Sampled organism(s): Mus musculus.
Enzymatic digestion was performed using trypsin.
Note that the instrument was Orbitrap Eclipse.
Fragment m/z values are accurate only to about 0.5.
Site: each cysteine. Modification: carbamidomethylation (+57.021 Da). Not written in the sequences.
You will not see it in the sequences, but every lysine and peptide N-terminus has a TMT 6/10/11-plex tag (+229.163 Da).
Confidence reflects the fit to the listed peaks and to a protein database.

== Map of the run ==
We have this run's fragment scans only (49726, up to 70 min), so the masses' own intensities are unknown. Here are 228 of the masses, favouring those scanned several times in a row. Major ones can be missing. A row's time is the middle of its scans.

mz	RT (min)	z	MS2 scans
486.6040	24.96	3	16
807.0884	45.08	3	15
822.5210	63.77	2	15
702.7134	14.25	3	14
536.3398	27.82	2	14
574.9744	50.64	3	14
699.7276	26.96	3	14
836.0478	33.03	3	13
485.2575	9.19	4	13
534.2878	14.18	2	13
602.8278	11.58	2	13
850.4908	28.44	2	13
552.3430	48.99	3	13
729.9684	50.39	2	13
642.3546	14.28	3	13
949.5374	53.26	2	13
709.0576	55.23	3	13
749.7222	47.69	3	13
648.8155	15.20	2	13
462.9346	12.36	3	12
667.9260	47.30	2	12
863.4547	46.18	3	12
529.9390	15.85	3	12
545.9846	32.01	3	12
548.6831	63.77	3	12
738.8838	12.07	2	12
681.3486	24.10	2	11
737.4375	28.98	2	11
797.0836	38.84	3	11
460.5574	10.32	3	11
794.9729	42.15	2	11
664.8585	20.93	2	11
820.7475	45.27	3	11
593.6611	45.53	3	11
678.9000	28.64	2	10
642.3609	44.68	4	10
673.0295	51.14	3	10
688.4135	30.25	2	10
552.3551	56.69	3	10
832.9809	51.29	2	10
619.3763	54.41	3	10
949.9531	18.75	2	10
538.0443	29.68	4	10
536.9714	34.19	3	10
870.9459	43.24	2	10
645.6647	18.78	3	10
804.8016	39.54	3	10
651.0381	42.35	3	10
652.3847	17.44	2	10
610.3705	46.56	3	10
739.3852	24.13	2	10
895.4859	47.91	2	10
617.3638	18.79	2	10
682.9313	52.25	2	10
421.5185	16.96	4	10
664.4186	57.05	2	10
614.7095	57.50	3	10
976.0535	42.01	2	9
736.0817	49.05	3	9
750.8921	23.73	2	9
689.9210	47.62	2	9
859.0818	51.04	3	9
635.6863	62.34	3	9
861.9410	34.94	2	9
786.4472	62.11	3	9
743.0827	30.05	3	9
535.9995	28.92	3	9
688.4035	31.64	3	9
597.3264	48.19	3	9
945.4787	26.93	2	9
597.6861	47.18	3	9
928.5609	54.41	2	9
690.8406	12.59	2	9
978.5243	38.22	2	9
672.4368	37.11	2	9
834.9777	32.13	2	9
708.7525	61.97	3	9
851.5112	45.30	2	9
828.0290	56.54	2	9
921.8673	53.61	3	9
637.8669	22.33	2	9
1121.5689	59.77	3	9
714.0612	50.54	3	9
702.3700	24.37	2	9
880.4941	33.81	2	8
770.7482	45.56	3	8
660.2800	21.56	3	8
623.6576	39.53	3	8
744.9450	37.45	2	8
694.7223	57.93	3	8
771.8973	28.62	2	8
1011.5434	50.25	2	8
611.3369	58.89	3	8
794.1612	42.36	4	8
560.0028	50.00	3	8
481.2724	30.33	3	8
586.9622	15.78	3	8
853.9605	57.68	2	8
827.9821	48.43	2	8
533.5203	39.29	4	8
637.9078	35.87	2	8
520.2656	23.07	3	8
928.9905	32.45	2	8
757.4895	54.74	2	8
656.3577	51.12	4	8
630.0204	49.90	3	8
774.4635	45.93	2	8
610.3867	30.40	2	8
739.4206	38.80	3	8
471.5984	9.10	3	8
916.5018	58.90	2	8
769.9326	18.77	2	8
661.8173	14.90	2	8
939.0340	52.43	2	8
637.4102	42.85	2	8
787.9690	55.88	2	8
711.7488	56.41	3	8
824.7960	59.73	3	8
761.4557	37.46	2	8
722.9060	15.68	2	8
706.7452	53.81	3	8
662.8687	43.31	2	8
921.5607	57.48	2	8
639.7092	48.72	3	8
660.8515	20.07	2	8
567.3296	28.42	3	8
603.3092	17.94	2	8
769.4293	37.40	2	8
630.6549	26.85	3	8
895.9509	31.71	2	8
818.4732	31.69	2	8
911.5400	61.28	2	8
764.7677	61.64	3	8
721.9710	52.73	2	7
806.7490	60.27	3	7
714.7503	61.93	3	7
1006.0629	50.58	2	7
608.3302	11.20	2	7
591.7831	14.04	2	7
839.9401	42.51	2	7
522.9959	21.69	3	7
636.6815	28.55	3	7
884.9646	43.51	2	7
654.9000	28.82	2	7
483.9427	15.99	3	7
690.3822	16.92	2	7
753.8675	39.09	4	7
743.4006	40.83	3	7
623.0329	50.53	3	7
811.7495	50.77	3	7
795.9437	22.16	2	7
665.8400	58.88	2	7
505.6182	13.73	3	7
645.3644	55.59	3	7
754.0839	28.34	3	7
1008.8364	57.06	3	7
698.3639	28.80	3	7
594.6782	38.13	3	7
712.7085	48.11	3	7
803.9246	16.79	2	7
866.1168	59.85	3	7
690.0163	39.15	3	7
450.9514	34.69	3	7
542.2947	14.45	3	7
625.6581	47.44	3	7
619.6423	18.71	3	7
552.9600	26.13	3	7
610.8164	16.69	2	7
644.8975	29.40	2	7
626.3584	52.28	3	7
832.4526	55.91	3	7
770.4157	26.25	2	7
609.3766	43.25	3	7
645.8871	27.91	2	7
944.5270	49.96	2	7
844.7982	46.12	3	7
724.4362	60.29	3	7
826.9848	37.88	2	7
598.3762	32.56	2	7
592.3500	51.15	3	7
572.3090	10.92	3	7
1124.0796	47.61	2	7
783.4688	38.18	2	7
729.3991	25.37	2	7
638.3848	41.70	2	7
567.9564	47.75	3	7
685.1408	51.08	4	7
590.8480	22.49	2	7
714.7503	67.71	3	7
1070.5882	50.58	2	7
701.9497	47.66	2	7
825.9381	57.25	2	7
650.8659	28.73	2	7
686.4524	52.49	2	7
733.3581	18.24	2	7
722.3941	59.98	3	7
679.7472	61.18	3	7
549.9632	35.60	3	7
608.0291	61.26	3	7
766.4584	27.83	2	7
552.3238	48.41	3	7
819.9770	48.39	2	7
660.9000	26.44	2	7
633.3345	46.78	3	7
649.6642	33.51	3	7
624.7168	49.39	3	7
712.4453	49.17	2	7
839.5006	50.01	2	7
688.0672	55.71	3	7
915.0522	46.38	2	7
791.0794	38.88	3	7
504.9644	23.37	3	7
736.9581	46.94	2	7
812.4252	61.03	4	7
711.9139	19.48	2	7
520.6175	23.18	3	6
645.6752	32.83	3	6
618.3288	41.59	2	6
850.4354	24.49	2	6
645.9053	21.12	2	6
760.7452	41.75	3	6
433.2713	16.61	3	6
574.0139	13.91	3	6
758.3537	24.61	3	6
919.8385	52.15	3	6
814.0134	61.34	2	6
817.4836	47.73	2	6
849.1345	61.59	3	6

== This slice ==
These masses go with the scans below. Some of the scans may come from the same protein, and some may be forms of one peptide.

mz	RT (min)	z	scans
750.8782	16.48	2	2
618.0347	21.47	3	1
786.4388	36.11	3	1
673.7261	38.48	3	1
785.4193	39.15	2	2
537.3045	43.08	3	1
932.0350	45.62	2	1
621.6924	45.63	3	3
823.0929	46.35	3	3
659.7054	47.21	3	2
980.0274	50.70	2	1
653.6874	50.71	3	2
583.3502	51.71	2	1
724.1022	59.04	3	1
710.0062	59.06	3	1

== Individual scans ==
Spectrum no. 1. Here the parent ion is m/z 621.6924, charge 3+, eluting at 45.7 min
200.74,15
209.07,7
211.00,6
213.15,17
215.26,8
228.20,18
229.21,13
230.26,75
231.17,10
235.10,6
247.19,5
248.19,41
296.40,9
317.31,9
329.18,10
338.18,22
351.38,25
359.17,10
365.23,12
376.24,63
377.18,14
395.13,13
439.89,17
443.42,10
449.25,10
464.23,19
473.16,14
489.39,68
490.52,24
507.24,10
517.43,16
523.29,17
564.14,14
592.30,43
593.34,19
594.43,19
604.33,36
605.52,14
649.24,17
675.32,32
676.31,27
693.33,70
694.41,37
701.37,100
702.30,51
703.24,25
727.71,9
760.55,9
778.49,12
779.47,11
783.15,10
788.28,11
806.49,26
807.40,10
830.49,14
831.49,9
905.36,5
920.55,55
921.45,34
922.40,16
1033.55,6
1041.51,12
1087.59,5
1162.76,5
Candidate peptides:
- SFQTINIEPDIK (confidence 99%)
Protein: Glutathione peroxidase 2 (Gpx2, Q9JHC0)
What each peak is:
200.74,15 unknown
209.07,7 unknown
211.00,6 unknown
213.15,17 unknown
215.26,8 unknown
228.20,18 unknown
229.21,13 unknown
230.26,75 unknown
231.17,10 unknown
235.10,6 unknown
247.19,5 unknown
248.19,41 unknown
296.40,9 unknown
317.31,9 b1
329.18,10 unknown
338.18,22 unknown
351.38,25 y4++
359.17,10 y1-NH3
365.23,12 unknown
376.24,63 y1
377.18,14 y1 isotope
395.13,13 unknown
439.89,17 unknown
443.42,10 unknown
449.25,10 unknown
464.23,19 b2
473.16,14 unknown
489.39,68 y2
490.52,24 y2 isotope
507.24,10 unknown
517.43,16 b7++
523.29,17 unknown
564.14,14 unknown
592.30,43 b3
593.34,19 b3 isotope
594.43,19 unknown
604.33,36 y3
605.52,14 y3 isotope
649.24,17 unknown
675.32,32 b4-H2O
676.31,27 unknown
693.33,70 b4
694.41,37 b4 isotope
701.37,100 y4
702.30,51 y4 isotope
703.24,25 unknown
727.71,9 unknown
760.55,9 unknown
778.49,12 unknown
779.47,11 unknown
783.15,10 unknown
788.28,11 unknown
806.49,26 b5
807.40,10 b5 isotope
830.49,14 y5
831.49,9 y5 isotope
905.36,5 unknown
920.55,55 b6
921.45,34 b6 isotope
922.40,16 unknown
1033.55,6 b7
1041.51,12 unknown
1087.59,5 unknown
1162.76,5 b8

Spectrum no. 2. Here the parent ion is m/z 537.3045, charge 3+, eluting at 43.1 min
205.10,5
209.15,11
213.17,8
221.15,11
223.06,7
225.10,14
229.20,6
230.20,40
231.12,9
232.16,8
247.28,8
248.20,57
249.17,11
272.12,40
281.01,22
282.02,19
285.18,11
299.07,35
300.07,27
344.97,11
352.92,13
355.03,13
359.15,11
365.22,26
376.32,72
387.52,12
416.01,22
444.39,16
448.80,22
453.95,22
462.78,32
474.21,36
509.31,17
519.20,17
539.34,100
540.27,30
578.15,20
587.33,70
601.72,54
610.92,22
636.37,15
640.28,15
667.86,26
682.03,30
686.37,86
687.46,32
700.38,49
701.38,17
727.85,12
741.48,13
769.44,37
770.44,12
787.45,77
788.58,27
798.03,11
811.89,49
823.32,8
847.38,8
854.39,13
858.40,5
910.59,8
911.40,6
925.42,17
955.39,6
Candidate peptides:
- EDLLSHFYK (confidence 99%)
Protein: Acyl-CoA:lysophosphatidylglycerol acyltransferase 1 (Lpgat1, Q91YX5)
What each peak is:
205.10,5 unknown
209.15,11 unknown
213.17,8 unknown
221.15,11 unknown
223.06,7 unknown
225.10,14 unknown
229.20,6 unknown
230.20,40 unknown
231.12,9 unknown
232.16,8 unknown
247.28,8 unknown
248.20,57 unknown
249.17,11 unknown
272.12,40 unknown
281.01,22 unknown
282.02,19 unknown
285.18,11 unknown
299.07,35 unknown
300.07,27 unknown
344.97,11 unknown
352.92,13 unknown
355.03,13 unknown
359.15,11 b1
365.22,26 unknown
376.32,72 y1
387.52,12 unknown
416.01,22 unknown
444.39,16 unknown
448.80,22 unknown
453.95,22 b6-H2O++
462.78,32 b6++
474.21,36 b2
509.31,17 unknown
519.20,17 unknown
539.34,100 y2
540.27,30 y2 isotope
578.15,20 unknown
587.33,70 b3
601.72,54 unknown
610.92,22 unknown
636.37,15 unknown
640.28,15 unknown
667.86,26 unknown
682.03,30 unknown
686.37,86 y3
687.46,32 y3 isotope
700.38,49 b4
701.38,17 b4 isotope
727.85,12 unknown
741.48,13 unknown
769.44,37 b5-H2O
770.44,12 b5-H2O isotope
787.45,77 b5
788.58,27 b5 isotope
798.03,11 unknown
811.89,49 unknown
823.32,8 y4
847.38,8 unknown
854.39,13 unknown
858.40,5 unknown
910.59,8 y5
911.40,6 y5 isotope
925.42,17 unknown
955.39,6 unknown

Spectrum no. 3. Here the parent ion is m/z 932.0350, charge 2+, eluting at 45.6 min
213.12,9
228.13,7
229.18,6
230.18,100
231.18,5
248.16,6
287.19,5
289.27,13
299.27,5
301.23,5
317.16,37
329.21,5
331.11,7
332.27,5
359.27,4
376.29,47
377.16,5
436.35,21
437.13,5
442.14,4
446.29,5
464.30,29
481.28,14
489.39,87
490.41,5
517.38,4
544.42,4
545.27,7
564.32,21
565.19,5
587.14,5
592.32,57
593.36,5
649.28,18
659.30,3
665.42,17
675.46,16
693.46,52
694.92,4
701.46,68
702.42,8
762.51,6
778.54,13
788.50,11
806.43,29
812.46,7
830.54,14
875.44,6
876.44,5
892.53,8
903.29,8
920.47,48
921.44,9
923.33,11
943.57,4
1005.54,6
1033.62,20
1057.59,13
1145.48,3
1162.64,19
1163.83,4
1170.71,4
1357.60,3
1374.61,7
The same neutral mass as scan 1, in a different charge state and at about the same time. Shared peaks include that scan's b5, b6, b7, b8, y1, y2, y4 and y5.
Candidate peptides:
- SFQTINIEPDIK (confidence 99%)
Protein: Glutathione peroxidase 2 (Gpx2, Q9JHC0)
What each peak is:
213.12,9 unknown
228.13,7 unknown
229.18,6 unknown
230.18,100 unknown
231.18,5 unknown
248.16,6 unknown
287.19,5 unknown
289.27,13 a1
299.27,5 unknown
301.23,5 unknown
317.16,37 b1
329.21,5 unknown
331.11,7 unknown
332.27,5 unknown
359.27,4 y1-NH3
376.29,47 y1
377.16,5 y1 isotope
436.35,21 a2
437.13,5 unknown
442.14,4 unknown
446.29,5 b2-H2O
464.30,29 b2
481.28,14 unknown
489.39,87 y2
490.41,5 y2 isotope
517.38,4 unknown
544.42,4 unknown
545.27,7 unknown
564.32,21 a3
565.19,5 unknown
587.14,5 unknown
592.32,57 b3
593.36,5 b3 isotope
649.28,18 unknown
659.30,3 unknown
665.42,17 a4
675.46,16 b4-H2O
693.46,52 b4
694.92,4 unknown
701.46,68 y4
702.42,8 y4 isotope
762.51,6 unknown
778.54,13 a5
788.50,11 b5-H2O
806.43,29 b5
812.46,7 y5-H2O
830.54,14 y5
875.44,6 unknown
876.44,5 unknown
892.53,8 a6
903.29,8 unknown
920.47,48 b6
921.44,9 b6 isotope
923.33,11 parent-H2O++
943.57,4 y6
1005.54,6 a7
1033.62,20 b7
1057.59,13 y7
1145.48,3 unknown
1162.64,19 b8
1163.83,4 b8 isotope
1170.71,4 y8
1357.60,3 unknown
1374.61,7 b10

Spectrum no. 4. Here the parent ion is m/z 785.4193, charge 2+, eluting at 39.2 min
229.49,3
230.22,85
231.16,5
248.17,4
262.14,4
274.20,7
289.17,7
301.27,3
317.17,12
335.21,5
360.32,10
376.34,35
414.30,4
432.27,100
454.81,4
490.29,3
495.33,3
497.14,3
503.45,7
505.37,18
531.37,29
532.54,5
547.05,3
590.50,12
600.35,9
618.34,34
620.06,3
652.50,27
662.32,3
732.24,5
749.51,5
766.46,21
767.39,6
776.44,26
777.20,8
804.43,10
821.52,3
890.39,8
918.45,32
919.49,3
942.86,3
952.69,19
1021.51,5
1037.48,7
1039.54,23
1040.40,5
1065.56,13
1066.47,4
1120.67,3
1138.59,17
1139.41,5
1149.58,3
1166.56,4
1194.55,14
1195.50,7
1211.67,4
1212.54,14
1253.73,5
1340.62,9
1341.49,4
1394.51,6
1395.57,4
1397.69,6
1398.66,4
Candidate peptides:
- SDVSWNFEK (confidence 99%)
Protein: Glutathione peroxidase 2 (Gpx2, Q9JHC0)
What each peak is:
229.49,3 unknown
230.22,85 unknown
231.16,5 unknown
248.17,4 unknown
262.14,4 unknown
274.20,7 unknown
289.17,7 a1
301.27,3 unknown
317.17,12 b1
335.21,5 unknown
360.32,10 unknown
376.34,35 y1
414.30,4 b2-H2O
432.27,100 b2
454.81,4 unknown
490.29,3 unknown
495.33,3 unknown
497.14,3 unknown
503.45,7 a3
505.37,18 y2
531.37,29 b3
532.54,5 b3 isotope
547.05,3 unknown
590.50,12 unknown
600.35,9 b4-H2O
618.34,34 b4
620.06,3 unknown
652.50,27 y3
662.32,3 unknown
732.24,5 unknown
749.51,5 y4-NH3
766.46,21 y4
767.39,6 y4 isotope
776.44,26 unknown
777.20,8 unknown
804.43,10 b5
821.52,3 unknown
890.39,8 a6
918.45,32 b6
919.49,3 b6 isotope
942.86,3 unknown
952.69,19 y5
1021.51,5 y6-H2O
1037.48,7 unknown
1039.54,23 y6
1040.40,5 y6 isotope
1065.56,13 b7
1066.47,4 b7 isotope
1120.67,3 y7-H2O
1138.59,17 y7
1139.41,5 y7 isotope
1149.58,3 unknown
1166.56,4 a8
1194.55,14 b8
1195.50,7 b8 isotope
1211.67,4 unknown
1212.54,14 unknown
1253.73,5 y8
1340.62,9 unknown
1341.49,4 unknown
1394.51,6 unknown
1395.57,4 unknown
1397.69,6 unknown
1398.66,4 unknown

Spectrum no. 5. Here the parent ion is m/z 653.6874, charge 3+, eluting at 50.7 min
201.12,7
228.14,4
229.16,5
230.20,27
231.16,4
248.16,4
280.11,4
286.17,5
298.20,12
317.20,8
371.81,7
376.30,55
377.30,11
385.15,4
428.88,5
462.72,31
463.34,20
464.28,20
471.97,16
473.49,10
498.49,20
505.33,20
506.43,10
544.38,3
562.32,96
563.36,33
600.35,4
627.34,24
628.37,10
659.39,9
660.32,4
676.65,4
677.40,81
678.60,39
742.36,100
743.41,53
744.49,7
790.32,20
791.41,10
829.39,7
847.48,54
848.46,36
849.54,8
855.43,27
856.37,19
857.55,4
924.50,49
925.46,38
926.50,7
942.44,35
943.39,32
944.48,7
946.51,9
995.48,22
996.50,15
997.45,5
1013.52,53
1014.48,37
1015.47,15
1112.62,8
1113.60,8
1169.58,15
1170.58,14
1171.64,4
Candidate peptides:
- SFYDLSAVGLDGEK (confidence 99%)
Protein: a variant or close relative of Glutathione peroxidase 2 (Gpx2, Q9JHC0)
What each peak is:
201.12,7 unknown
228.14,4 unknown
229.16,5 unknown
230.20,27 unknown
231.16,4 unknown
248.16,4 unknown
280.11,4 unknown
286.17,5 unknown
298.20,12 unknown
317.20,8 b1
371.81,7 unknown
376.30,55 y1
377.30,11 y1 isotope
385.15,4 unknown
428.88,5 unknown
462.72,31 unknown
463.34,20 unknown
464.28,20 b2
471.97,16 b6++
473.49,10 unknown
498.49,20 b7-H2O++
505.33,20 y2
506.43,10 unknown
544.38,3 unknown
562.32,96 y3
563.36,33 y3 isotope
600.35,4 y10-H2O++
627.34,24 b3
628.37,10 b3 isotope
659.39,9 y4-H2O
660.32,4 unknown
676.65,4 unknown
677.40,81 y4
678.60,39 unknown
742.36,100 b4
743.41,53 b4 isotope
744.49,7 unknown
790.32,20 y5
791.41,10 y5 isotope
829.39,7 y6-H2O
847.48,54 y6
848.46,36 y6 isotope
849.54,8 unknown
855.43,27 b5
856.37,19 b5 isotope
857.55,4 unknown
924.50,49 b6-H2O
925.46,38 unknown
926.50,7 unknown
942.44,35 b6
943.39,32 unknown
944.48,7 unknown
946.51,9 y7
995.48,22 b7-H2O
996.50,15 b7-H2O isotope
997.45,5 unknown
1013.52,53 b7
1014.48,37 b7 isotope
1015.47,15 unknown
1112.62,8 b8
1113.60,8 unknown
1169.58,15 b9
1170.58,14 b9 isotope
1171.64,4 unknown

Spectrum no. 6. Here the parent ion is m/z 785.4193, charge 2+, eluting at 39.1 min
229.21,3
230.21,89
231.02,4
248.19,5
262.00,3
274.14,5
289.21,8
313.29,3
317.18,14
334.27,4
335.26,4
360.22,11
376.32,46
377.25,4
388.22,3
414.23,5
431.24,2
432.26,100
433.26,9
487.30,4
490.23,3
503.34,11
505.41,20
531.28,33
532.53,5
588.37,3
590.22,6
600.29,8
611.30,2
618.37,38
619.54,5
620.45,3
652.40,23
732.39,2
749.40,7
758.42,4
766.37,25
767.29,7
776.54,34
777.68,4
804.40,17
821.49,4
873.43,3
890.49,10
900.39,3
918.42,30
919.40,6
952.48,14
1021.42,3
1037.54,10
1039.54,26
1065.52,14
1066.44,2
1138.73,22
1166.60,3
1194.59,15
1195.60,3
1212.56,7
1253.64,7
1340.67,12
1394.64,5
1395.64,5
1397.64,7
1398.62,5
The same precursor as scan 4 and at about the same time. The peaks in common include that scan's y1, y2, y3, y4, y5, y6, y7 and y8.
Candidate peptides:
- SDVSWNFEK (confidence 99%)
Protein: Glutathione peroxidase 2 (Gpx2, Q9JHC0)
What each peak is:
229.21,3 unknown
230.21,89 unknown
231.02,4 unknown
248.19,5 unknown
262.00,3 unknown
274.14,5 unknown
289.21,8 a1
313.29,3 unknown
317.18,14 b1
334.27,4 unknown
335.26,4 unknown
360.22,11 unknown
376.32,46 y1
377.25,4 y1 isotope
388.22,3 unknown
414.23,5 b2-H2O
431.24,2 unknown
432.26,100 b2
433.26,9 b2 isotope
487.30,4 y2-H2O
490.23,3 unknown
503.34,11 a3
505.41,20 y2
531.28,33 b3
532.53,5 unknown
588.37,3 unknown
590.22,6 unknown
600.29,8 b4-H2O
611.30,2 unknown
618.37,38 b4
619.54,5 b4 isotope
620.45,3 unknown
652.40,23 y3
732.39,2 unknown
749.40,7 y4-NH3
758.42,4 unknown
766.37,25 y4
767.29,7 y4 isotope
776.54,34 parent-H2O++
777.68,4 unknown
804.40,17 b5
821.49,4 unknown
873.43,3 unknown
890.49,10 a6
900.39,3 b6-H2O
918.42,30 b6
919.40,6 b6 isotope
952.48,14 y5
1021.42,3 unknown
1037.54,10 a7
1039.54,26 y6
1065.52,14 b7
1066.44,2 b7 isotope
1138.73,22 y7
1166.60,3 a8
1194.59,15 b8
1195.60,3 b8 isotope
1212.56,7 unknown
1253.64,7 y8
1340.67,12 unknown
1394.64,5 unknown
1395.64,5 unknown
1397.64,7 unknown
1398.62,5 unknown

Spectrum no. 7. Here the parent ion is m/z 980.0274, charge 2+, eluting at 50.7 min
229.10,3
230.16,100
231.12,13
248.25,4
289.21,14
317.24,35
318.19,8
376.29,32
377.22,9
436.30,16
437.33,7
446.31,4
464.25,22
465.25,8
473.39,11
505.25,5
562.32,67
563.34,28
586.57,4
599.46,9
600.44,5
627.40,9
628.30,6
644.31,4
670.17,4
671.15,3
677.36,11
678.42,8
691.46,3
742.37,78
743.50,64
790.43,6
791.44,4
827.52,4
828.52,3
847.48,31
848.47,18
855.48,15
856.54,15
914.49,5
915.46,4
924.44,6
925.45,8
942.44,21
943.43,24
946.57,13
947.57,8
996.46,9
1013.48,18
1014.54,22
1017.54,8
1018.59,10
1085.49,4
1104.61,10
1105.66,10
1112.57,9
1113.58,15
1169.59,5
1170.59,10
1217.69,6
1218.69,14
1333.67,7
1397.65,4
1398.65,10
The same neutral mass as scan 5, at another charge and at about the same time. Recurring here: that scan's b9, y1, y2, y3, y4, y5, y6 and y7.
Candidate peptides:
- SFYDLSAVGLDGEK (confidence 99%)
Protein: a variant or close relative of Glutathione peroxidase 2 (Gpx2, Q9JHC0)
What each peak is:
229.10,3 unknown
230.16,100 unknown
231.12,13 unknown
248.25,4 unknown
289.21,14 a1
317.24,35 b1
318.19,8 unknown
376.29,32 y1
377.22,9 y1 isotope
436.30,16 a2
437.33,7 unknown
446.31,4 b2-H2O
464.25,22 b2
465.25,8 b2 isotope
473.39,11 unknown
505.25,5 y2
562.32,67 y3
563.34,28 y3 isotope
586.57,4 unknown
599.46,9 a3
600.44,5 unknown
627.40,9 b3
628.30,6 unknown
644.31,4 unknown
670.17,4 unknown
671.15,3 unknown
677.36,11 y4
678.42,8 unknown
691.46,3 unknown
742.37,78 b4
743.50,64 unknown
790.43,6 y5
791.44,4 unknown
827.52,4 a5
828.52,3 unknown
847.48,31 y6
848.47,18 y6 isotope
855.48,15 b5
856.54,15 unknown
914.49,5 a6
915.46,4 unknown
924.44,6 b6-H2O
925.45,8 b6-NH3
942.44,21 b6
943.43,24 unknown
946.57,13 y7
947.57,8 y7 isotope
996.46,9 unknown
1013.48,18 b7
1014.54,22 unknown
1017.54,8 y8
1018.59,10 unknown
1085.49,4 unknown
1104.61,10 y9
1105.66,10 unknown
1112.57,9 b8
1113.58,15 unknown
1169.59,5 b9
1170.59,10 unknown
1217.69,6 y10
1218.69,14 unknown
1333.67,7 unknown
1397.65,4 b11
1398.65,10 unknown

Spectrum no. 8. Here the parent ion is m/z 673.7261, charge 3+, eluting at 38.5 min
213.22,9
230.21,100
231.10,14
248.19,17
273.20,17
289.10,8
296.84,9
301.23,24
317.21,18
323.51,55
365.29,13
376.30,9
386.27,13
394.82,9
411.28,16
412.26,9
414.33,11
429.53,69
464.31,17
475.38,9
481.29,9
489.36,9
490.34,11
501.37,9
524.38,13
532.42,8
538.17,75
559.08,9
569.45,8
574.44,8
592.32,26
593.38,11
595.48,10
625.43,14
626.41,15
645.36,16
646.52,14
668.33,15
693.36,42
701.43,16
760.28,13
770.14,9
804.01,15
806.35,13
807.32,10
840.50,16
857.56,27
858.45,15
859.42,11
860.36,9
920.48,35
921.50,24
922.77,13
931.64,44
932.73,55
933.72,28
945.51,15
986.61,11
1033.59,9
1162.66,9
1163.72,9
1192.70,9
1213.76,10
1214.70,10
Relative to scan 3, the neutral mass is about 156.10 Da heavier. The peaks in common include that scan's b1, b2, b3, b4, b6, b7 and b8. Moved by the same mass: that scan's y1 to 532.42 (y2 here), y2 to 645.36 (y3 here), y4 to 857.56 (y5 here), y5 to 986.61 (y6 here), y7 to 1213.76 (y8 here).
Candidate peptides:
- SFQTINIEPDIKR (confidence 99%)
Protein: Glutathione peroxidase 2 (Gpx2, Q9JHC0)
What each peak is:
213.22,9 unknown
230.21,100 unknown
231.10,14 unknown
248.19,17 unknown
273.20,17 unknown
289.10,8 a1
296.84,9 unknown
301.23,24 unknown
317.21,18 b1
323.51,55 unknown
365.29,13 unknown
376.30,9 unknown
386.27,13 unknown
394.82,9 unknown
411.28,16 unknown
412.26,9 unknown
414.33,11 unknown
429.53,69 y5++
464.31,17 b2
475.38,9 unknown
481.29,9 unknown
489.36,9 unknown
490.34,11 unknown
501.37,9 unknown
524.38,13 unknown
532.42,8 y2
538.17,75 unknown
559.08,9 unknown
569.45,8 unknown
574.44,8 b3-H2O
592.32,26 b3
593.38,11 b3 isotope
595.48,10 unknown
625.43,14 unknown
626.41,15 unknown
645.36,16 y3
646.52,14 unknown
668.33,15 unknown
693.36,42 b4
701.43,16 unknown
760.28,13 unknown
770.14,9 unknown
804.01,15 unknown
806.35,13 unknown
807.32,10 unknown
840.50,16 y5-NH3
857.56,27 y5
858.45,15 y5 isotope
859.42,11 unknown
860.36,9 unknown
920.48,35 b6
921.50,24 b6 isotope
922.77,13 unknown
931.64,44 unknown
932.73,55 unknown
933.72,28 unknown
945.51,15 unknown
986.61,11 y6
1033.59,9 b7
1162.66,9 b8
1163.72,9 unknown
1192.70,9 unknown
1213.76,10 y8
1214.70,10 unknown

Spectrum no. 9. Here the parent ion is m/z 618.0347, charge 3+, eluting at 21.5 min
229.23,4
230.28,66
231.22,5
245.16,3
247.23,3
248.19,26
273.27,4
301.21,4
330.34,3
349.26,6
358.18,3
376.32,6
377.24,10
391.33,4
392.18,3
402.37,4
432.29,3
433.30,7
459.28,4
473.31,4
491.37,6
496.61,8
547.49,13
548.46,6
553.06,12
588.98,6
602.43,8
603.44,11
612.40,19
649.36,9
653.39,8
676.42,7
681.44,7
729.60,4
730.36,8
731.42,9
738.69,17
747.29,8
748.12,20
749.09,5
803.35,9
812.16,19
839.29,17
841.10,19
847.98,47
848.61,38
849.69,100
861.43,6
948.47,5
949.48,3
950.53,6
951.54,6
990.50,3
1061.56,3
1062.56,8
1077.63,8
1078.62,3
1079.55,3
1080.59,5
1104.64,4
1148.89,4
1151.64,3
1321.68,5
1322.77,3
Candidate peptides:
- FNGTVKAENGK (confidence 99%)
Protein: Glyceraldehyde-3-phosphate dehydrogenase (Gapdh, P16858)
What each peak is:
229.23,4 unknown
230.28,66 unknown
231.22,5 unknown
245.16,3 unknown
247.23,3 unknown
248.19,26 unknown
273.27,4 unknown
301.21,4 unknown
330.34,3 unknown
349.26,6 a1
358.18,3 unknown
376.32,6 y1
377.24,10 b1
391.33,4 unknown
392.18,3 unknown
402.37,4 unknown
432.29,3 unknown
433.30,7 y2
459.28,4 unknown
473.31,4 b2-H2O
491.37,6 b2
496.61,8 unknown
547.49,13 y3
548.46,6 unknown
553.06,12 y6++
588.98,6 b7++
602.43,8 y7++
603.44,11 unknown
612.40,19 parent-H2O+++
649.36,9 b4
653.39,8 unknown
676.42,7 y4
681.44,7 y9++
729.60,4 unknown
730.36,8 unknown
731.42,9 b5-NH3
738.69,17 y10++
747.29,8 y5
748.12,20 unknown
749.09,5 unknown
803.35,9 unknown
812.16,19 unknown
839.29,17 unknown
841.10,19 unknown
847.98,47 unknown
848.61,38 unknown
849.69,100 unknown
861.43,6 unknown
948.47,5 unknown
949.48,3 unknown
950.53,6 unknown
951.54,6 unknown
990.50,3 unknown
1061.56,3 unknown
1062.56,8 unknown
1077.63,8 unknown
1078.62,3 unknown
1079.55,3 unknown
1080.59,5 unknown
1104.64,4 y6
1148.89,4 unknown
1151.64,3 unknown
1321.68,5 unknown
1322.77,3 unknown

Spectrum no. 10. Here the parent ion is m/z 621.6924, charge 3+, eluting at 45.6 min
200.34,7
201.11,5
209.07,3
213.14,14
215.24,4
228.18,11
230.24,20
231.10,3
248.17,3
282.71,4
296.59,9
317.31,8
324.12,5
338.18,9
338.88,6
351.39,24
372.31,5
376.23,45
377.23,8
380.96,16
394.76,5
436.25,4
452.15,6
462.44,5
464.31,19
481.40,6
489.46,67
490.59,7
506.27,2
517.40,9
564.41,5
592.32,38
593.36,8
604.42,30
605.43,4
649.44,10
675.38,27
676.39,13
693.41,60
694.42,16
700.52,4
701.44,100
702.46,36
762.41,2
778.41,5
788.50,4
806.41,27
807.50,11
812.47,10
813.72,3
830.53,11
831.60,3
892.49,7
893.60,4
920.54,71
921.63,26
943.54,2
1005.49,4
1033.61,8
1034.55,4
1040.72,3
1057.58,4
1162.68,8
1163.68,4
The same precursor as scan 1 and at about the same time. The peaks in common include that scan's b7++, b8, y1, y2, y3, y4, y4++ and y5.
Candidate peptides:
- SFQTINIEPDIK (confidence 99%)
Protein: Glutathione peroxidase 2 (Gpx2, Q9JHC0)
What each peak is:
200.34,7 unknown
201.11,5 unknown
209.07,3 unknown
213.14,14 unknown
215.24,4 unknown
228.18,11 unknown
230.24,20 unknown
231.10,3 unknown
248.17,3 unknown
282.71,4 unknown
296.59,9 unknown
317.31,8 b1
324.12,5 unknown
338.18,9 unknown
338.88,6 unknown
351.39,24 y4++
372.31,5 unknown
376.23,45 y1
377.23,8 y1 isotope
380.96,16 unknown
394.76,5 unknown
436.25,4 a2
452.15,6 unknown
462.44,5 unknown
464.31,19 b2
481.40,6 unknown
489.46,67 y2
490.59,7 y2 isotope
506.27,2 unknown
517.40,9 b7++
564.41,5 a3
592.32,38 b3
593.36,8 b3 isotope
604.42,30 y3
605.43,4 y3 isotope
649.44,10 unknown
675.38,27 b4-H2O
676.39,13 unknown
693.41,60 b4
694.42,16 b4 isotope
700.52,4 y10++
701.44,100 y4
702.46,36 y4 isotope
762.41,2 unknown
778.41,5 unknown
788.50,4 b5-H2O
806.41,27 b5
807.50,11 b5 isotope
812.47,10 y5-H2O
813.72,3 unknown
830.53,11 y5
831.60,3 y5 isotope
892.49,7 unknown
893.60,4 unknown
920.54,71 b6
921.63,26 b6 isotope
943.54,2 y6
1005.49,4 unknown
1033.61,8 b7
1034.55,4 b7 isotope
1040.72,3 unknown
1057.58,4 y7
1162.68,8 b8
1163.68,4 b8 isotope

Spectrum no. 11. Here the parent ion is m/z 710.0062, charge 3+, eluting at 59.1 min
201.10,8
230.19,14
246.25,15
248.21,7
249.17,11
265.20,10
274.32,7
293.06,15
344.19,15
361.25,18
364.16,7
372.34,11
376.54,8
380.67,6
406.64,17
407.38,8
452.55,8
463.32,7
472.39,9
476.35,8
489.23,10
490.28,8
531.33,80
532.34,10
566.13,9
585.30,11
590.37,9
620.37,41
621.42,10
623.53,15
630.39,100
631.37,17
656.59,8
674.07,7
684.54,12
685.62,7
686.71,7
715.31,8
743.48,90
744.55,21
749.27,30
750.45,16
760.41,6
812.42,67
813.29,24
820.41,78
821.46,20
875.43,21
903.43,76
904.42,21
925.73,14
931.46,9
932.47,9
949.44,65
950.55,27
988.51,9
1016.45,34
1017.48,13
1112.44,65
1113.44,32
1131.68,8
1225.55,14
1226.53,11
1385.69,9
Candidate peptides:
- EGDVLCIYEAEMQWR (confidence 99%)
Protein: NADH dehydrogenase [ubiquinone] 1 beta subcomplex subunit 10 (Ndufb10, Q9DCS9)
What each peak is:
201.10,8 unknown
230.19,14 unknown
246.25,15 unknown
248.21,7 unknown
249.17,11 unknown
265.20,10 unknown
274.32,7 unknown
293.06,15 unknown
344.19,15 y2-NH3
361.25,18 y2
364.16,7 unknown
372.34,11 b5++
376.54,8 unknown
380.67,6 unknown
406.64,17 unknown
407.38,8 unknown
452.55,8 unknown
463.32,7 unknown
472.39,9 unknown
476.35,8 unknown
489.23,10 y3
490.28,8 unknown
531.33,80 b3
532.34,10 b3 isotope
566.13,9 unknown
585.30,11 unknown
590.37,9 b8++
620.37,41 y4
621.42,10 y4 isotope
623.53,15 unknown
630.39,100 b4
631.37,17 b4 isotope
656.59,8 unknown
674.07,7 unknown
684.54,12 y10-H2O++
685.62,7 unknown
686.71,7 unknown
715.31,8 unknown
743.48,90 b5
744.55,21 b5 isotope
749.27,30 y5
750.45,16 y5 isotope
760.41,6 unknown
812.42,67 unknown
813.29,24 unknown
820.41,78 y6
821.46,20 y6 isotope
875.43,21 b13-H2O++ or a6
903.43,76 b6
904.42,21 b6 isotope
925.73,14 unknown
931.46,9 y7-H2O
932.47,9 unknown
949.44,65 y7
950.55,27 y7 isotope
988.51,9 unknown
1016.45,34 b7
1017.48,13 b7 isotope
1112.44,65 y8
1113.44,32 y8 isotope
1131.68,8 unknown
1225.55,14 y9
1226.53,11 y9 isotope
1385.69,9 y10

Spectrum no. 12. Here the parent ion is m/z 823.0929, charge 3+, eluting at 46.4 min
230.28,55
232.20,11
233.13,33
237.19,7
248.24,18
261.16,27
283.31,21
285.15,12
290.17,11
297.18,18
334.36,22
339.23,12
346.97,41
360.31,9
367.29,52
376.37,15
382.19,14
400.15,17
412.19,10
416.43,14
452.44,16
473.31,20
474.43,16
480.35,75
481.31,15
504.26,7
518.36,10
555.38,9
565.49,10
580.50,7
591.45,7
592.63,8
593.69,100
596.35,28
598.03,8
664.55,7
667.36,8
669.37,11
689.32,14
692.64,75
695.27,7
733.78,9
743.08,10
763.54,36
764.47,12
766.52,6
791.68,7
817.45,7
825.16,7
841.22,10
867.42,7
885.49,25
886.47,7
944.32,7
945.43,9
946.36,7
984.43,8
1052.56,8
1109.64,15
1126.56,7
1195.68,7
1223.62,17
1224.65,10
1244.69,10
Candidate peptides:
- HIIVACEGNPYVPVHFDATV (confidence 99%)
Protein: Ribonuclease pancreatic (Rnase1, P00683)
What each peak is:
230.28,55 unknown
232.20,11 unknown
233.13,33 unknown
237.19,7 unknown
248.24,18 unknown
261.16,27 unknown
283.31,21 unknown
285.15,12 unknown
290.17,11 y3
297.18,18 b3++
334.36,22 unknown
339.23,12 a1
346.97,41 b4++
360.31,9 unknown
367.29,52 b1
376.37,15 unknown
382.19,14 unknown
400.15,17 unknown
412.19,10 unknown
416.43,14 unknown
452.44,16 a2
473.31,20 unknown
474.43,16 unknown
480.35,75 b2
481.31,15 b2 isotope
504.26,7 unknown
518.36,10 unknown
555.38,9 b8++
565.49,10 a3 or y10-H2O++
580.50,7 unknown
591.45,7 unknown
592.63,8 unknown
593.69,100 unknown
596.35,28 unknown
598.03,8 unknown
664.55,7 a4
667.36,8 unknown
669.37,11 unknown
689.32,14 y6
692.64,75 b4
695.27,7 unknown
733.78,9 unknown
743.08,10 unknown
763.54,36 b5
764.47,12 b5 isotope
766.52,6 unknown
791.68,7 unknown
817.45,7 parent-H2O+++
825.16,7 unknown
841.22,10 unknown
867.42,7 y8-H2O
885.49,25 y8
886.47,7 y8 isotope
944.32,7 unknown
945.43,9 unknown
946.36,7 unknown
984.43,8 y9
1052.56,8 b7
1109.64,15 b8
1126.56,7 unknown
1195.68,7 a9
1223.62,17 b9
1224.65,10 b9 isotope
1244.69,10 y11

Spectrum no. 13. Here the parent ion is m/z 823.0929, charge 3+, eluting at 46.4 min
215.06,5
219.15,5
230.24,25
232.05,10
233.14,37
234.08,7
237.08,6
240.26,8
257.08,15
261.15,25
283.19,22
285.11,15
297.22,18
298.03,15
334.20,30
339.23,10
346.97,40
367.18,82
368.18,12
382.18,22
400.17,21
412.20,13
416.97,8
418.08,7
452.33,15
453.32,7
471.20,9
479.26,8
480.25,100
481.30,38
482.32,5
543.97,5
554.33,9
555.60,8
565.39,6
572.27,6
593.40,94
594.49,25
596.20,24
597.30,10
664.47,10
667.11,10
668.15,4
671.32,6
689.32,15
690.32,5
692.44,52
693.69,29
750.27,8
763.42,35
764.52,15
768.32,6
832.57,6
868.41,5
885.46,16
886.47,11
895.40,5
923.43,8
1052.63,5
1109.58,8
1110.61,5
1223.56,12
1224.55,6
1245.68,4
The same precursor as scan 12 and at about the same time. Shared peaks include that scan's b4++, b5, b7, b8, b8++, b9, y6 and y8.
Candidate peptides:
- HIIVACEGNPYVPVHFDATV (confidence 99%)
Protein: Ribonuclease pancreatic (Rnase1, P00683)
What each peak is:
215.06,5 unknown
219.15,5 y2
230.24,25 unknown
232.05,10 unknown
233.14,37 unknown
234.08,7 unknown
237.08,6 unknown
240.26,8 unknown
257.08,15 unknown
261.15,25 unknown
283.19,22 unknown
285.11,15 unknown
297.22,18 b3++
298.03,15 unknown
334.20,30 unknown
339.23,10 a1
346.97,40 b4++
367.18,82 b1
368.18,12 b1 isotope
382.18,22 b5++
400.17,21 unknown
412.20,13 unknown
416.97,8 unknown
418.08,7 unknown
452.33,15 a2
453.32,7 unknown
471.20,9 unknown
479.26,8 unknown
480.25,100 b2
481.30,38 b2 isotope
482.32,5 unknown
543.97,5 unknown
554.33,9 unknown
555.60,8 b8++
565.39,6 unknown
572.27,6 unknown
593.40,94 b3
594.49,25 b3 isotope
596.20,24 unknown
597.30,10 unknown
664.47,10 a4
667.11,10 unknown
668.15,4 unknown
671.32,6 unknown
689.32,15 y6
690.32,5 y6 isotope
692.44,52 b4
693.69,29 unknown
750.27,8 unknown
763.42,35 b5
764.52,15 b5 isotope
768.32,6 unknown
832.57,6 unknown
868.41,5 unknown
885.46,16 y8
886.47,11 y8 isotope
895.40,5 unknown
923.43,8 b6
1052.63,5 b7
1109.58,8 b8
1110.61,5 b8 isotope
1223.56,12 b9
1224.55,6 b9 isotope
1245.68,4 unknown

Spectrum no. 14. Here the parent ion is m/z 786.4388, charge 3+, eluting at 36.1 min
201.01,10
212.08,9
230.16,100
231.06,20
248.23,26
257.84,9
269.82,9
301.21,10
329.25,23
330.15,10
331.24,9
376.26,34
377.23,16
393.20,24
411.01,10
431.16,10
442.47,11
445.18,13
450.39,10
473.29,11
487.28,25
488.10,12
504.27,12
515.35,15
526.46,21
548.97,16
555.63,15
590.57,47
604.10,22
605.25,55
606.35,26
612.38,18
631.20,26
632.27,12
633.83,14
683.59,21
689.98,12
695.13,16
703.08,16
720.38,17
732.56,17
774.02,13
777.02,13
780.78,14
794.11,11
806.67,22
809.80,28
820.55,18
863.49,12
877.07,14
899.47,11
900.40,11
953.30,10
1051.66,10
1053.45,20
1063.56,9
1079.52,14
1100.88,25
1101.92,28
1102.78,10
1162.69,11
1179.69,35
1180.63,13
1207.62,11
Candidate peptides:
- YVRPGGGYQPTFSLTQK (confidence 99%)
Protein: Glutathione peroxidase 2 (Gpx2, Q9JHC0)
What each peak is:
201.01,10 unknown
212.08,9 unknown
230.16,100 unknown
231.06,20 unknown
248.23,26 unknown
257.84,9 unknown
269.82,9 unknown
301.21,10 unknown
329.25,23 unknown
330.15,10 unknown
331.24,9 unknown
376.26,34 y1
377.23,16 unknown
393.20,24 b1
411.01,10 unknown
431.16,10 unknown
442.47,11 unknown
445.18,13 unknown
450.39,10 unknown
473.29,11 unknown
487.28,25 y2-NH3
488.10,12 unknown
504.27,12 y2
515.35,15 unknown
526.46,21 unknown
548.97,16 unknown
555.63,15 unknown
590.57,47 unknown
604.10,22 unknown
605.25,55 y3
606.35,26 y3 isotope
612.38,18 unknown
631.20,26 unknown
632.27,12 unknown
633.83,14 unknown
683.59,21 unknown
689.98,12 unknown
695.13,16 unknown
703.08,16 unknown
720.38,17 unknown
732.56,17 unknown
774.02,13 unknown
777.02,13 b12++
780.78,14 unknown
794.11,11 unknown
806.67,22 unknown
809.80,28 unknown
820.55,18 b13++
863.49,12 unknown
877.07,14 b14++
899.47,11 b7-NH3
900.40,11 unknown
953.30,10 unknown
1051.66,10 unknown
1053.45,20 y7
1063.56,9 unknown
1079.52,14 b8
1100.88,25 unknown
1101.92,28 unknown
1102.78,10 unknown
1162.69,11 unknown
1179.69,35 unknown
1180.63,13 unknown
1207.62,11 b9

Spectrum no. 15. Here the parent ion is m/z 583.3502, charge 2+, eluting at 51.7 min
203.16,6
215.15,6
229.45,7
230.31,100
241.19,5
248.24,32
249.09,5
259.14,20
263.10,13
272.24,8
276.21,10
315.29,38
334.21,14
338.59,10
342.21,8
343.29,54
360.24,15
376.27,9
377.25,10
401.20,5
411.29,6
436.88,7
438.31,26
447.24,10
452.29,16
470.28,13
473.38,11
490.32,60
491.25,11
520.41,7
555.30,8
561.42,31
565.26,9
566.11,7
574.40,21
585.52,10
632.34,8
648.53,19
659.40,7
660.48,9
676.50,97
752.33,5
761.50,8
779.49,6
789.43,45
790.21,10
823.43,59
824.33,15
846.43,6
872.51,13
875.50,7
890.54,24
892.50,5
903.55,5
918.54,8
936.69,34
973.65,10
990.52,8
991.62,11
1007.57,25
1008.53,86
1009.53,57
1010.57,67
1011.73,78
Candidate peptides:
- IFWLTTR (confidence 99%)
Protein: LLGL scribble cell polarity complex component 2 (Llgl2, Q3TJ91)
What each peak is:
203.16,6 unknown
215.15,6 unknown
229.45,7 unknown
230.31,100 unknown
241.19,5 unknown
248.24,32 unknown
249.09,5 unknown
259.14,20 y2-NH3
263.10,13 unknown
272.24,8 unknown
276.21,10 y2
315.29,38 a1
334.21,14 unknown
338.59,10 unknown
342.21,8 unknown
343.29,54 b1
360.24,15 y3-NH3
376.27,9 unknown
377.25,10 y3
401.20,5 unknown
411.29,6 unknown
436.88,7 unknown
438.31,26 unknown
447.24,10 unknown
452.29,16 unknown
470.28,13 unknown
473.38,11 unknown
490.32,60 y4 or b2
491.25,11 unknown
520.41,7 unknown
555.30,8 unknown
561.42,31 unknown
565.26,9 unknown
566.11,7 unknown
574.40,21 parent-H2O++
585.52,10 unknown
632.34,8 unknown
648.53,19 a3
659.40,7 unknown
660.48,9 unknown
676.50,97 b3 or y5
752.33,5 unknown
761.50,8 a4
779.49,6 unknown
789.43,45 b4
790.21,10 unknown
823.43,59 y6
824.33,15 y6 isotope
846.43,6 unknown
872.51,13 b5-H2O
875.50,7 unknown
890.54,24 b5
892.50,5 unknown
903.55,5 unknown
918.54,8 unknown
936.69,34 unknown
973.65,10 b6-H2O
990.52,8 unknown
991.62,11 b6
1007.57,25 unknown
1008.53,86 unknown
1009.53,57 unknown
1010.57,67 unknown
1011.73,78 unknown

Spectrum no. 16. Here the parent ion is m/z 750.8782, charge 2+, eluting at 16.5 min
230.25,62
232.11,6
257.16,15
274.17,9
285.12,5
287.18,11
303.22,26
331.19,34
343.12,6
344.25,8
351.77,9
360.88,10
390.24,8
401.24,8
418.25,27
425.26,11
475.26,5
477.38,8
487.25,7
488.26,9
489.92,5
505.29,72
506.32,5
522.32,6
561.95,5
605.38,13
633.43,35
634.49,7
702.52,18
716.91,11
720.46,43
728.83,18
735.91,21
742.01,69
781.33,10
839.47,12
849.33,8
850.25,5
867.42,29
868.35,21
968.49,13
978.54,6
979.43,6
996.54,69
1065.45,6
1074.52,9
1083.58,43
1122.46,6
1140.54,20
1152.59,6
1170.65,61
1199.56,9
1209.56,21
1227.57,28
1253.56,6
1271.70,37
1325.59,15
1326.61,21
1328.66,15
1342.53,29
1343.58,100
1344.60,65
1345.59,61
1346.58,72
Candidate peptides:
- TSSQSFESGSVR (confidence 99%)
Protein: Peptide-N(4)-(N-acetyl-beta-glucosaminyl)asparagine amidase (Ngly1, Q9JI78)
What each peak is:
230.25,62 unknown
232.11,6 unknown
257.16,15 y2-NH3
274.17,9 y2
285.12,5 unknown
287.18,11 unknown
303.22,26 a1
331.19,34 b1
343.12,6 y3-H2O
344.25,8 y3-NH3
351.77,9 unknown
360.88,10 unknown
390.24,8 a2
401.24,8 unknown
418.25,27 y4 or b2
425.26,11 unknown
475.26,5 unknown
477.38,8 a3
487.25,7 unknown
488.26,9 y5-NH3 or b3-NH3
489.92,5 y9-H2O++
505.29,72 y5 or b3
506.32,5 unknown
522.32,6 unknown
561.95,5 unknown
605.38,13 a4
633.43,35 b4
634.49,7 b4 isotope
702.52,18 b5-H2O
716.91,11 unknown
720.46,43 b5
728.83,18 unknown
735.91,21 unknown
742.01,69 parent-H2O++
781.33,10 y7
839.47,12 a6
849.33,8 b6-H2O
850.25,5 b6-H2O isotope
867.42,29 b6
868.35,21 unknown
968.49,13 a7
978.54,6 unknown
979.43,6 unknown
996.54,69 y9 or b7
1065.45,6 unknown
1074.52,9 unknown
1083.58,43 y10
1122.46,6 b9-H2O
1140.54,20 b9
1152.59,6 y11-H2O
1170.65,61 y11
1199.56,9 a10
1209.56,21 b10-H2O
1227.57,28 b10
1253.56,6 unknown
1271.70,37 unknown
1325.59,15 unknown
1326.61,21 b11
1328.66,15 unknown
1342.53,29 unknown
1343.58,100 unknown
1344.60,65 unknown
1345.59,61 unknown
1346.58,72 unknown

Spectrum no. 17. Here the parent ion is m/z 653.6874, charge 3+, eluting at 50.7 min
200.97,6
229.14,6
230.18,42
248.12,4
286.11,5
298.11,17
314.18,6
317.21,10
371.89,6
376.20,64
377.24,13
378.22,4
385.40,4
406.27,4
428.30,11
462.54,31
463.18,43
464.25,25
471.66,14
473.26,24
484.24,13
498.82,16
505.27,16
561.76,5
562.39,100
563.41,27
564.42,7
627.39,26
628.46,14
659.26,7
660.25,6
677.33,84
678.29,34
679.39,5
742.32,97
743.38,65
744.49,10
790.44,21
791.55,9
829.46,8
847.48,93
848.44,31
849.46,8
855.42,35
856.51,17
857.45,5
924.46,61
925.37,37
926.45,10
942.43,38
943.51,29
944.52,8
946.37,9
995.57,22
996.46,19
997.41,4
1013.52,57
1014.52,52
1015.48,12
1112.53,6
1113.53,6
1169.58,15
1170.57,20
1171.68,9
The same precursor as scan 5 and at about the same time. Recurring here: scan 5's b9, y1, y2, y3, y4, y5, y6 and y7.
Candidate peptides:
- SFYDLSAVGLDGEK (confidence 99%)
Protein: a variant or close relative of Glutathione peroxidase 2 (Gpx2, Q9JHC0)
What each peak is:
200.97,6 unknown
229.14,6 unknown
230.18,42 unknown
248.12,4 unknown
286.11,5 unknown
298.11,17 unknown
314.18,6 b3++
317.21,10 b1
371.89,6 unknown
376.20,64 y1
377.24,13 y1 isotope
378.22,4 unknown
385.40,4 unknown
406.27,4 unknown
428.30,11 unknown
462.54,31 unknown
463.18,43 unknown
464.25,25 unknown
471.66,14 unknown
473.26,24 unknown
484.24,13 unknown
498.82,16 unknown
505.27,16 y2
561.76,5 unknown
562.39,100 y3
563.41,27 y3 isotope
564.42,7 unknown
627.39,26 b3
628.46,14 b3 isotope
659.26,7 y4-H2O
660.25,6 unknown
677.33,84 y4
678.29,34 y4 isotope
679.39,5 unknown
742.32,97 b4
743.38,65 unknown
744.49,10 unknown
790.44,21 y5
791.55,9 y5 isotope
829.46,8 y6-H2O
847.48,93 y6
848.44,31 y6 isotope
849.46,8 unknown
855.42,35 b5
856.51,17 b5 isotope
857.45,5 unknown
924.46,61 b6-H2O
925.37,37 b6-H2O isotope
926.45,10 unknown
942.43,38 b6
943.51,29 b6 isotope
944.52,8 unknown
946.37,9 y7
995.57,22 unknown
996.46,19 unknown
997.41,4 unknown
1013.52,57 b7
1014.52,52 unknown
1015.48,12 unknown
1112.53,6 b8
1113.53,6 b8 isotope
1169.58,15 b9
1170.57,20 unknown
1171.68,9 unknown

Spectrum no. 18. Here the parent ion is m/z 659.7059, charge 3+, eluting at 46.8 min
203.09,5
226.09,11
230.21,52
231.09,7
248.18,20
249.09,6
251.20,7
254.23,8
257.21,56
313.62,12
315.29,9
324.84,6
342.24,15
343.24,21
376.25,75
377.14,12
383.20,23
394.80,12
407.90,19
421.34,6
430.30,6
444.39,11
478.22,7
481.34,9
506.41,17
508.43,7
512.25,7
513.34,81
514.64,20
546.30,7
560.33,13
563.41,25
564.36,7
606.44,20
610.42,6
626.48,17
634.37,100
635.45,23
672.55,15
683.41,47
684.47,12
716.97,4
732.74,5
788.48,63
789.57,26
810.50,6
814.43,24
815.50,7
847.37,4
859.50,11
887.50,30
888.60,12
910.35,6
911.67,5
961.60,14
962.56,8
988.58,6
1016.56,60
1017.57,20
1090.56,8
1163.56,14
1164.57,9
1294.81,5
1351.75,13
Candidate peptides:
- LYGAPGVEFMGLHK (confidence 99%)
Protein: LLGL scribble cell polarity complex component 2 (Llgl2, Q3TJ91)
What each peak is:
203.09,5 unknown
226.09,11 unknown
230.21,52 unknown
231.09,7 unknown
248.18,20 unknown
249.09,6 unknown
251.20,7 unknown
254.23,8 unknown
257.21,56 y2++
313.62,12 y3++
315.29,9 a1
324.84,6 unknown
342.24,15 y4++
343.24,21 b1
376.25,75 y1
377.14,12 y1 isotope
383.20,23 unknown
394.80,12 b6++
407.90,19 y5++
421.34,6 unknown
430.30,6 unknown
444.39,11 b7++
478.22,7 unknown
481.34,9 y6++
506.41,17 b2
508.43,7 unknown
512.25,7 unknown
513.34,81 y2
514.64,20 unknown
546.30,7 unknown
560.33,13 unknown
563.41,25 b3
564.36,7 b3 isotope
606.44,20 unknown
610.42,6 unknown
626.48,17 y3
634.37,100 b4
635.45,23 b4 isotope
672.55,15 y10++
683.41,47 y4
684.47,12 y4 isotope
716.97,4 unknown
732.74,5 b12++
788.48,63 b6
789.57,26 b6 isotope
810.50,6 unknown
814.43,24 y5
815.50,7 y5 isotope
847.37,4 unknown
859.50,11 unknown
887.50,30 b7
888.60,12 b7 isotope
910.35,6 unknown
911.67,5 unknown
961.60,14 y6
962.56,8 y6 isotope
988.58,6 unknown
1016.56,60 b8
1017.57,20 b8 isotope
1090.56,8 y7
1163.56,14 b9
1164.57,9 b9 isotope
1294.81,5 b10
1351.75,13 b11

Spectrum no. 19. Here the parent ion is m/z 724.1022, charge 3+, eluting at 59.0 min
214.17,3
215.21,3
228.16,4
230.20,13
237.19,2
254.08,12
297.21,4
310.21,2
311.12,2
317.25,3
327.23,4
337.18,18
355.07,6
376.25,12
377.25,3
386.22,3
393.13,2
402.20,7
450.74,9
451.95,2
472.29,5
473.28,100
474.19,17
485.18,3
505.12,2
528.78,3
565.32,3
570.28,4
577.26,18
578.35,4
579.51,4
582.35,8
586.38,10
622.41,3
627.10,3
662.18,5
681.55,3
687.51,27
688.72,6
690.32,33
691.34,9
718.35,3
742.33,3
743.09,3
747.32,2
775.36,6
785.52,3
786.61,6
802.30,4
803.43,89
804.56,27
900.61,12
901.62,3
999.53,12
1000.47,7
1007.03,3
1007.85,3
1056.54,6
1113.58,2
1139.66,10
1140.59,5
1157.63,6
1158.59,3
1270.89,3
Candidate peptides:
- SMEILPVGTLNVTLPK (confidence 99%)
Protein: Oxysterol-binding protein-related protein 6 (Osbpl6, Q8BXR9)
What each peak is:
214.17,3 unknown
215.21,3 unknown
228.16,4 unknown
230.20,13 unknown
237.19,2 y2++
254.08,12 unknown
297.21,4 unknown
310.21,2 unknown
311.12,2 unknown
317.25,3 b1
327.23,4 unknown
337.18,18 unknown
355.07,6 unknown
376.25,12 y1
377.25,3 y1 isotope
386.22,3 unknown
393.13,2 unknown
402.20,7 unknown
450.74,9 y6++ or b6++
451.95,2 unknown
472.29,5 unknown
473.28,100 y2
474.19,17 y2 isotope
485.18,3 unknown
505.12,2 unknown
528.78,3 b8++
565.32,3 unknown
570.28,4 b9-H2O++
577.26,18 b3
578.35,4 b3 isotope
579.51,4 unknown
582.35,8 unknown
586.38,10 y3
622.41,3 unknown
627.10,3 unknown
662.18,5 unknown
681.55,3 unknown
687.51,27 y4
688.72,6 unknown
690.32,33 b4
691.34,9 b4 isotope
718.35,3 unknown
742.33,3 unknown
743.09,3 unknown
747.32,2 unknown
775.36,6 unknown
785.52,3 unknown
786.61,6 y5
802.30,4 unknown
803.43,89 b5
804.56,27 b5 isotope
900.61,12 y6
901.62,3 y6 isotope
999.53,12 b7
1000.47,7 b7 isotope
1007.03,3 unknown
1007.85,3 unknown
1056.54,6 b8
1113.58,2 unknown
1139.66,10 b9-H2O
1140.59,5 b9-H2O isotope
1157.63,6 b9
1158.59,3 b9 isotope
1270.89,3 unknown

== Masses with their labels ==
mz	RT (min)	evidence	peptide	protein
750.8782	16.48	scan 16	TSSQSFESGSVR	Ngly1
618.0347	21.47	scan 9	FNGTVKAENGK	Gapdh
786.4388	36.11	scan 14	YVRPGGGYQPTFSLTQK	Gpx2
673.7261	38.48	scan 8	SFQTINIEPDIKR	Gpx2
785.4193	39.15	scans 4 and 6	SDVSWNFEK	Gpx2
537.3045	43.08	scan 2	EDLLSHFYK	Lpgat1
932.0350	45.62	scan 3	SFQTINIEPDIK	Gpx2
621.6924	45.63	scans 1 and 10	SFQTINIEPDIK	Gpx2
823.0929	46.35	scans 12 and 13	HIIVACEGNPYVPVHFDATV	Rnase1
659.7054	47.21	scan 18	LYGAPGVEFMGLHK	Llgl2
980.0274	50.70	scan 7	SFYDLSAVGLDGEK	a variant or close relative of Gpx2
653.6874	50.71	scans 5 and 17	SFYDLSAVGLDGEK	a variant or close relative of Gpx2
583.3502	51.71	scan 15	IFWLTTR	Llgl2
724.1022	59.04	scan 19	SMEILPVGTLNVTLPK	Osbpl6
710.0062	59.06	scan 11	EGDVLCIYEAEMQWR	Ndufb10

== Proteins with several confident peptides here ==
- Scans 1, 3, 4, 5, 6, 7, 8, 10, 14 and 17: 5 peptides of Glutathione peroxidase 2 (Gpx2, Q9JHC0) or of its close relatives.
- Scans 15 and 18: 2 peptides of LLGL scribble cell polarity complex component 2 (Llgl2, Q3TJ91). These scans cover residues 58-71 and 286-292 of its 1027 residues.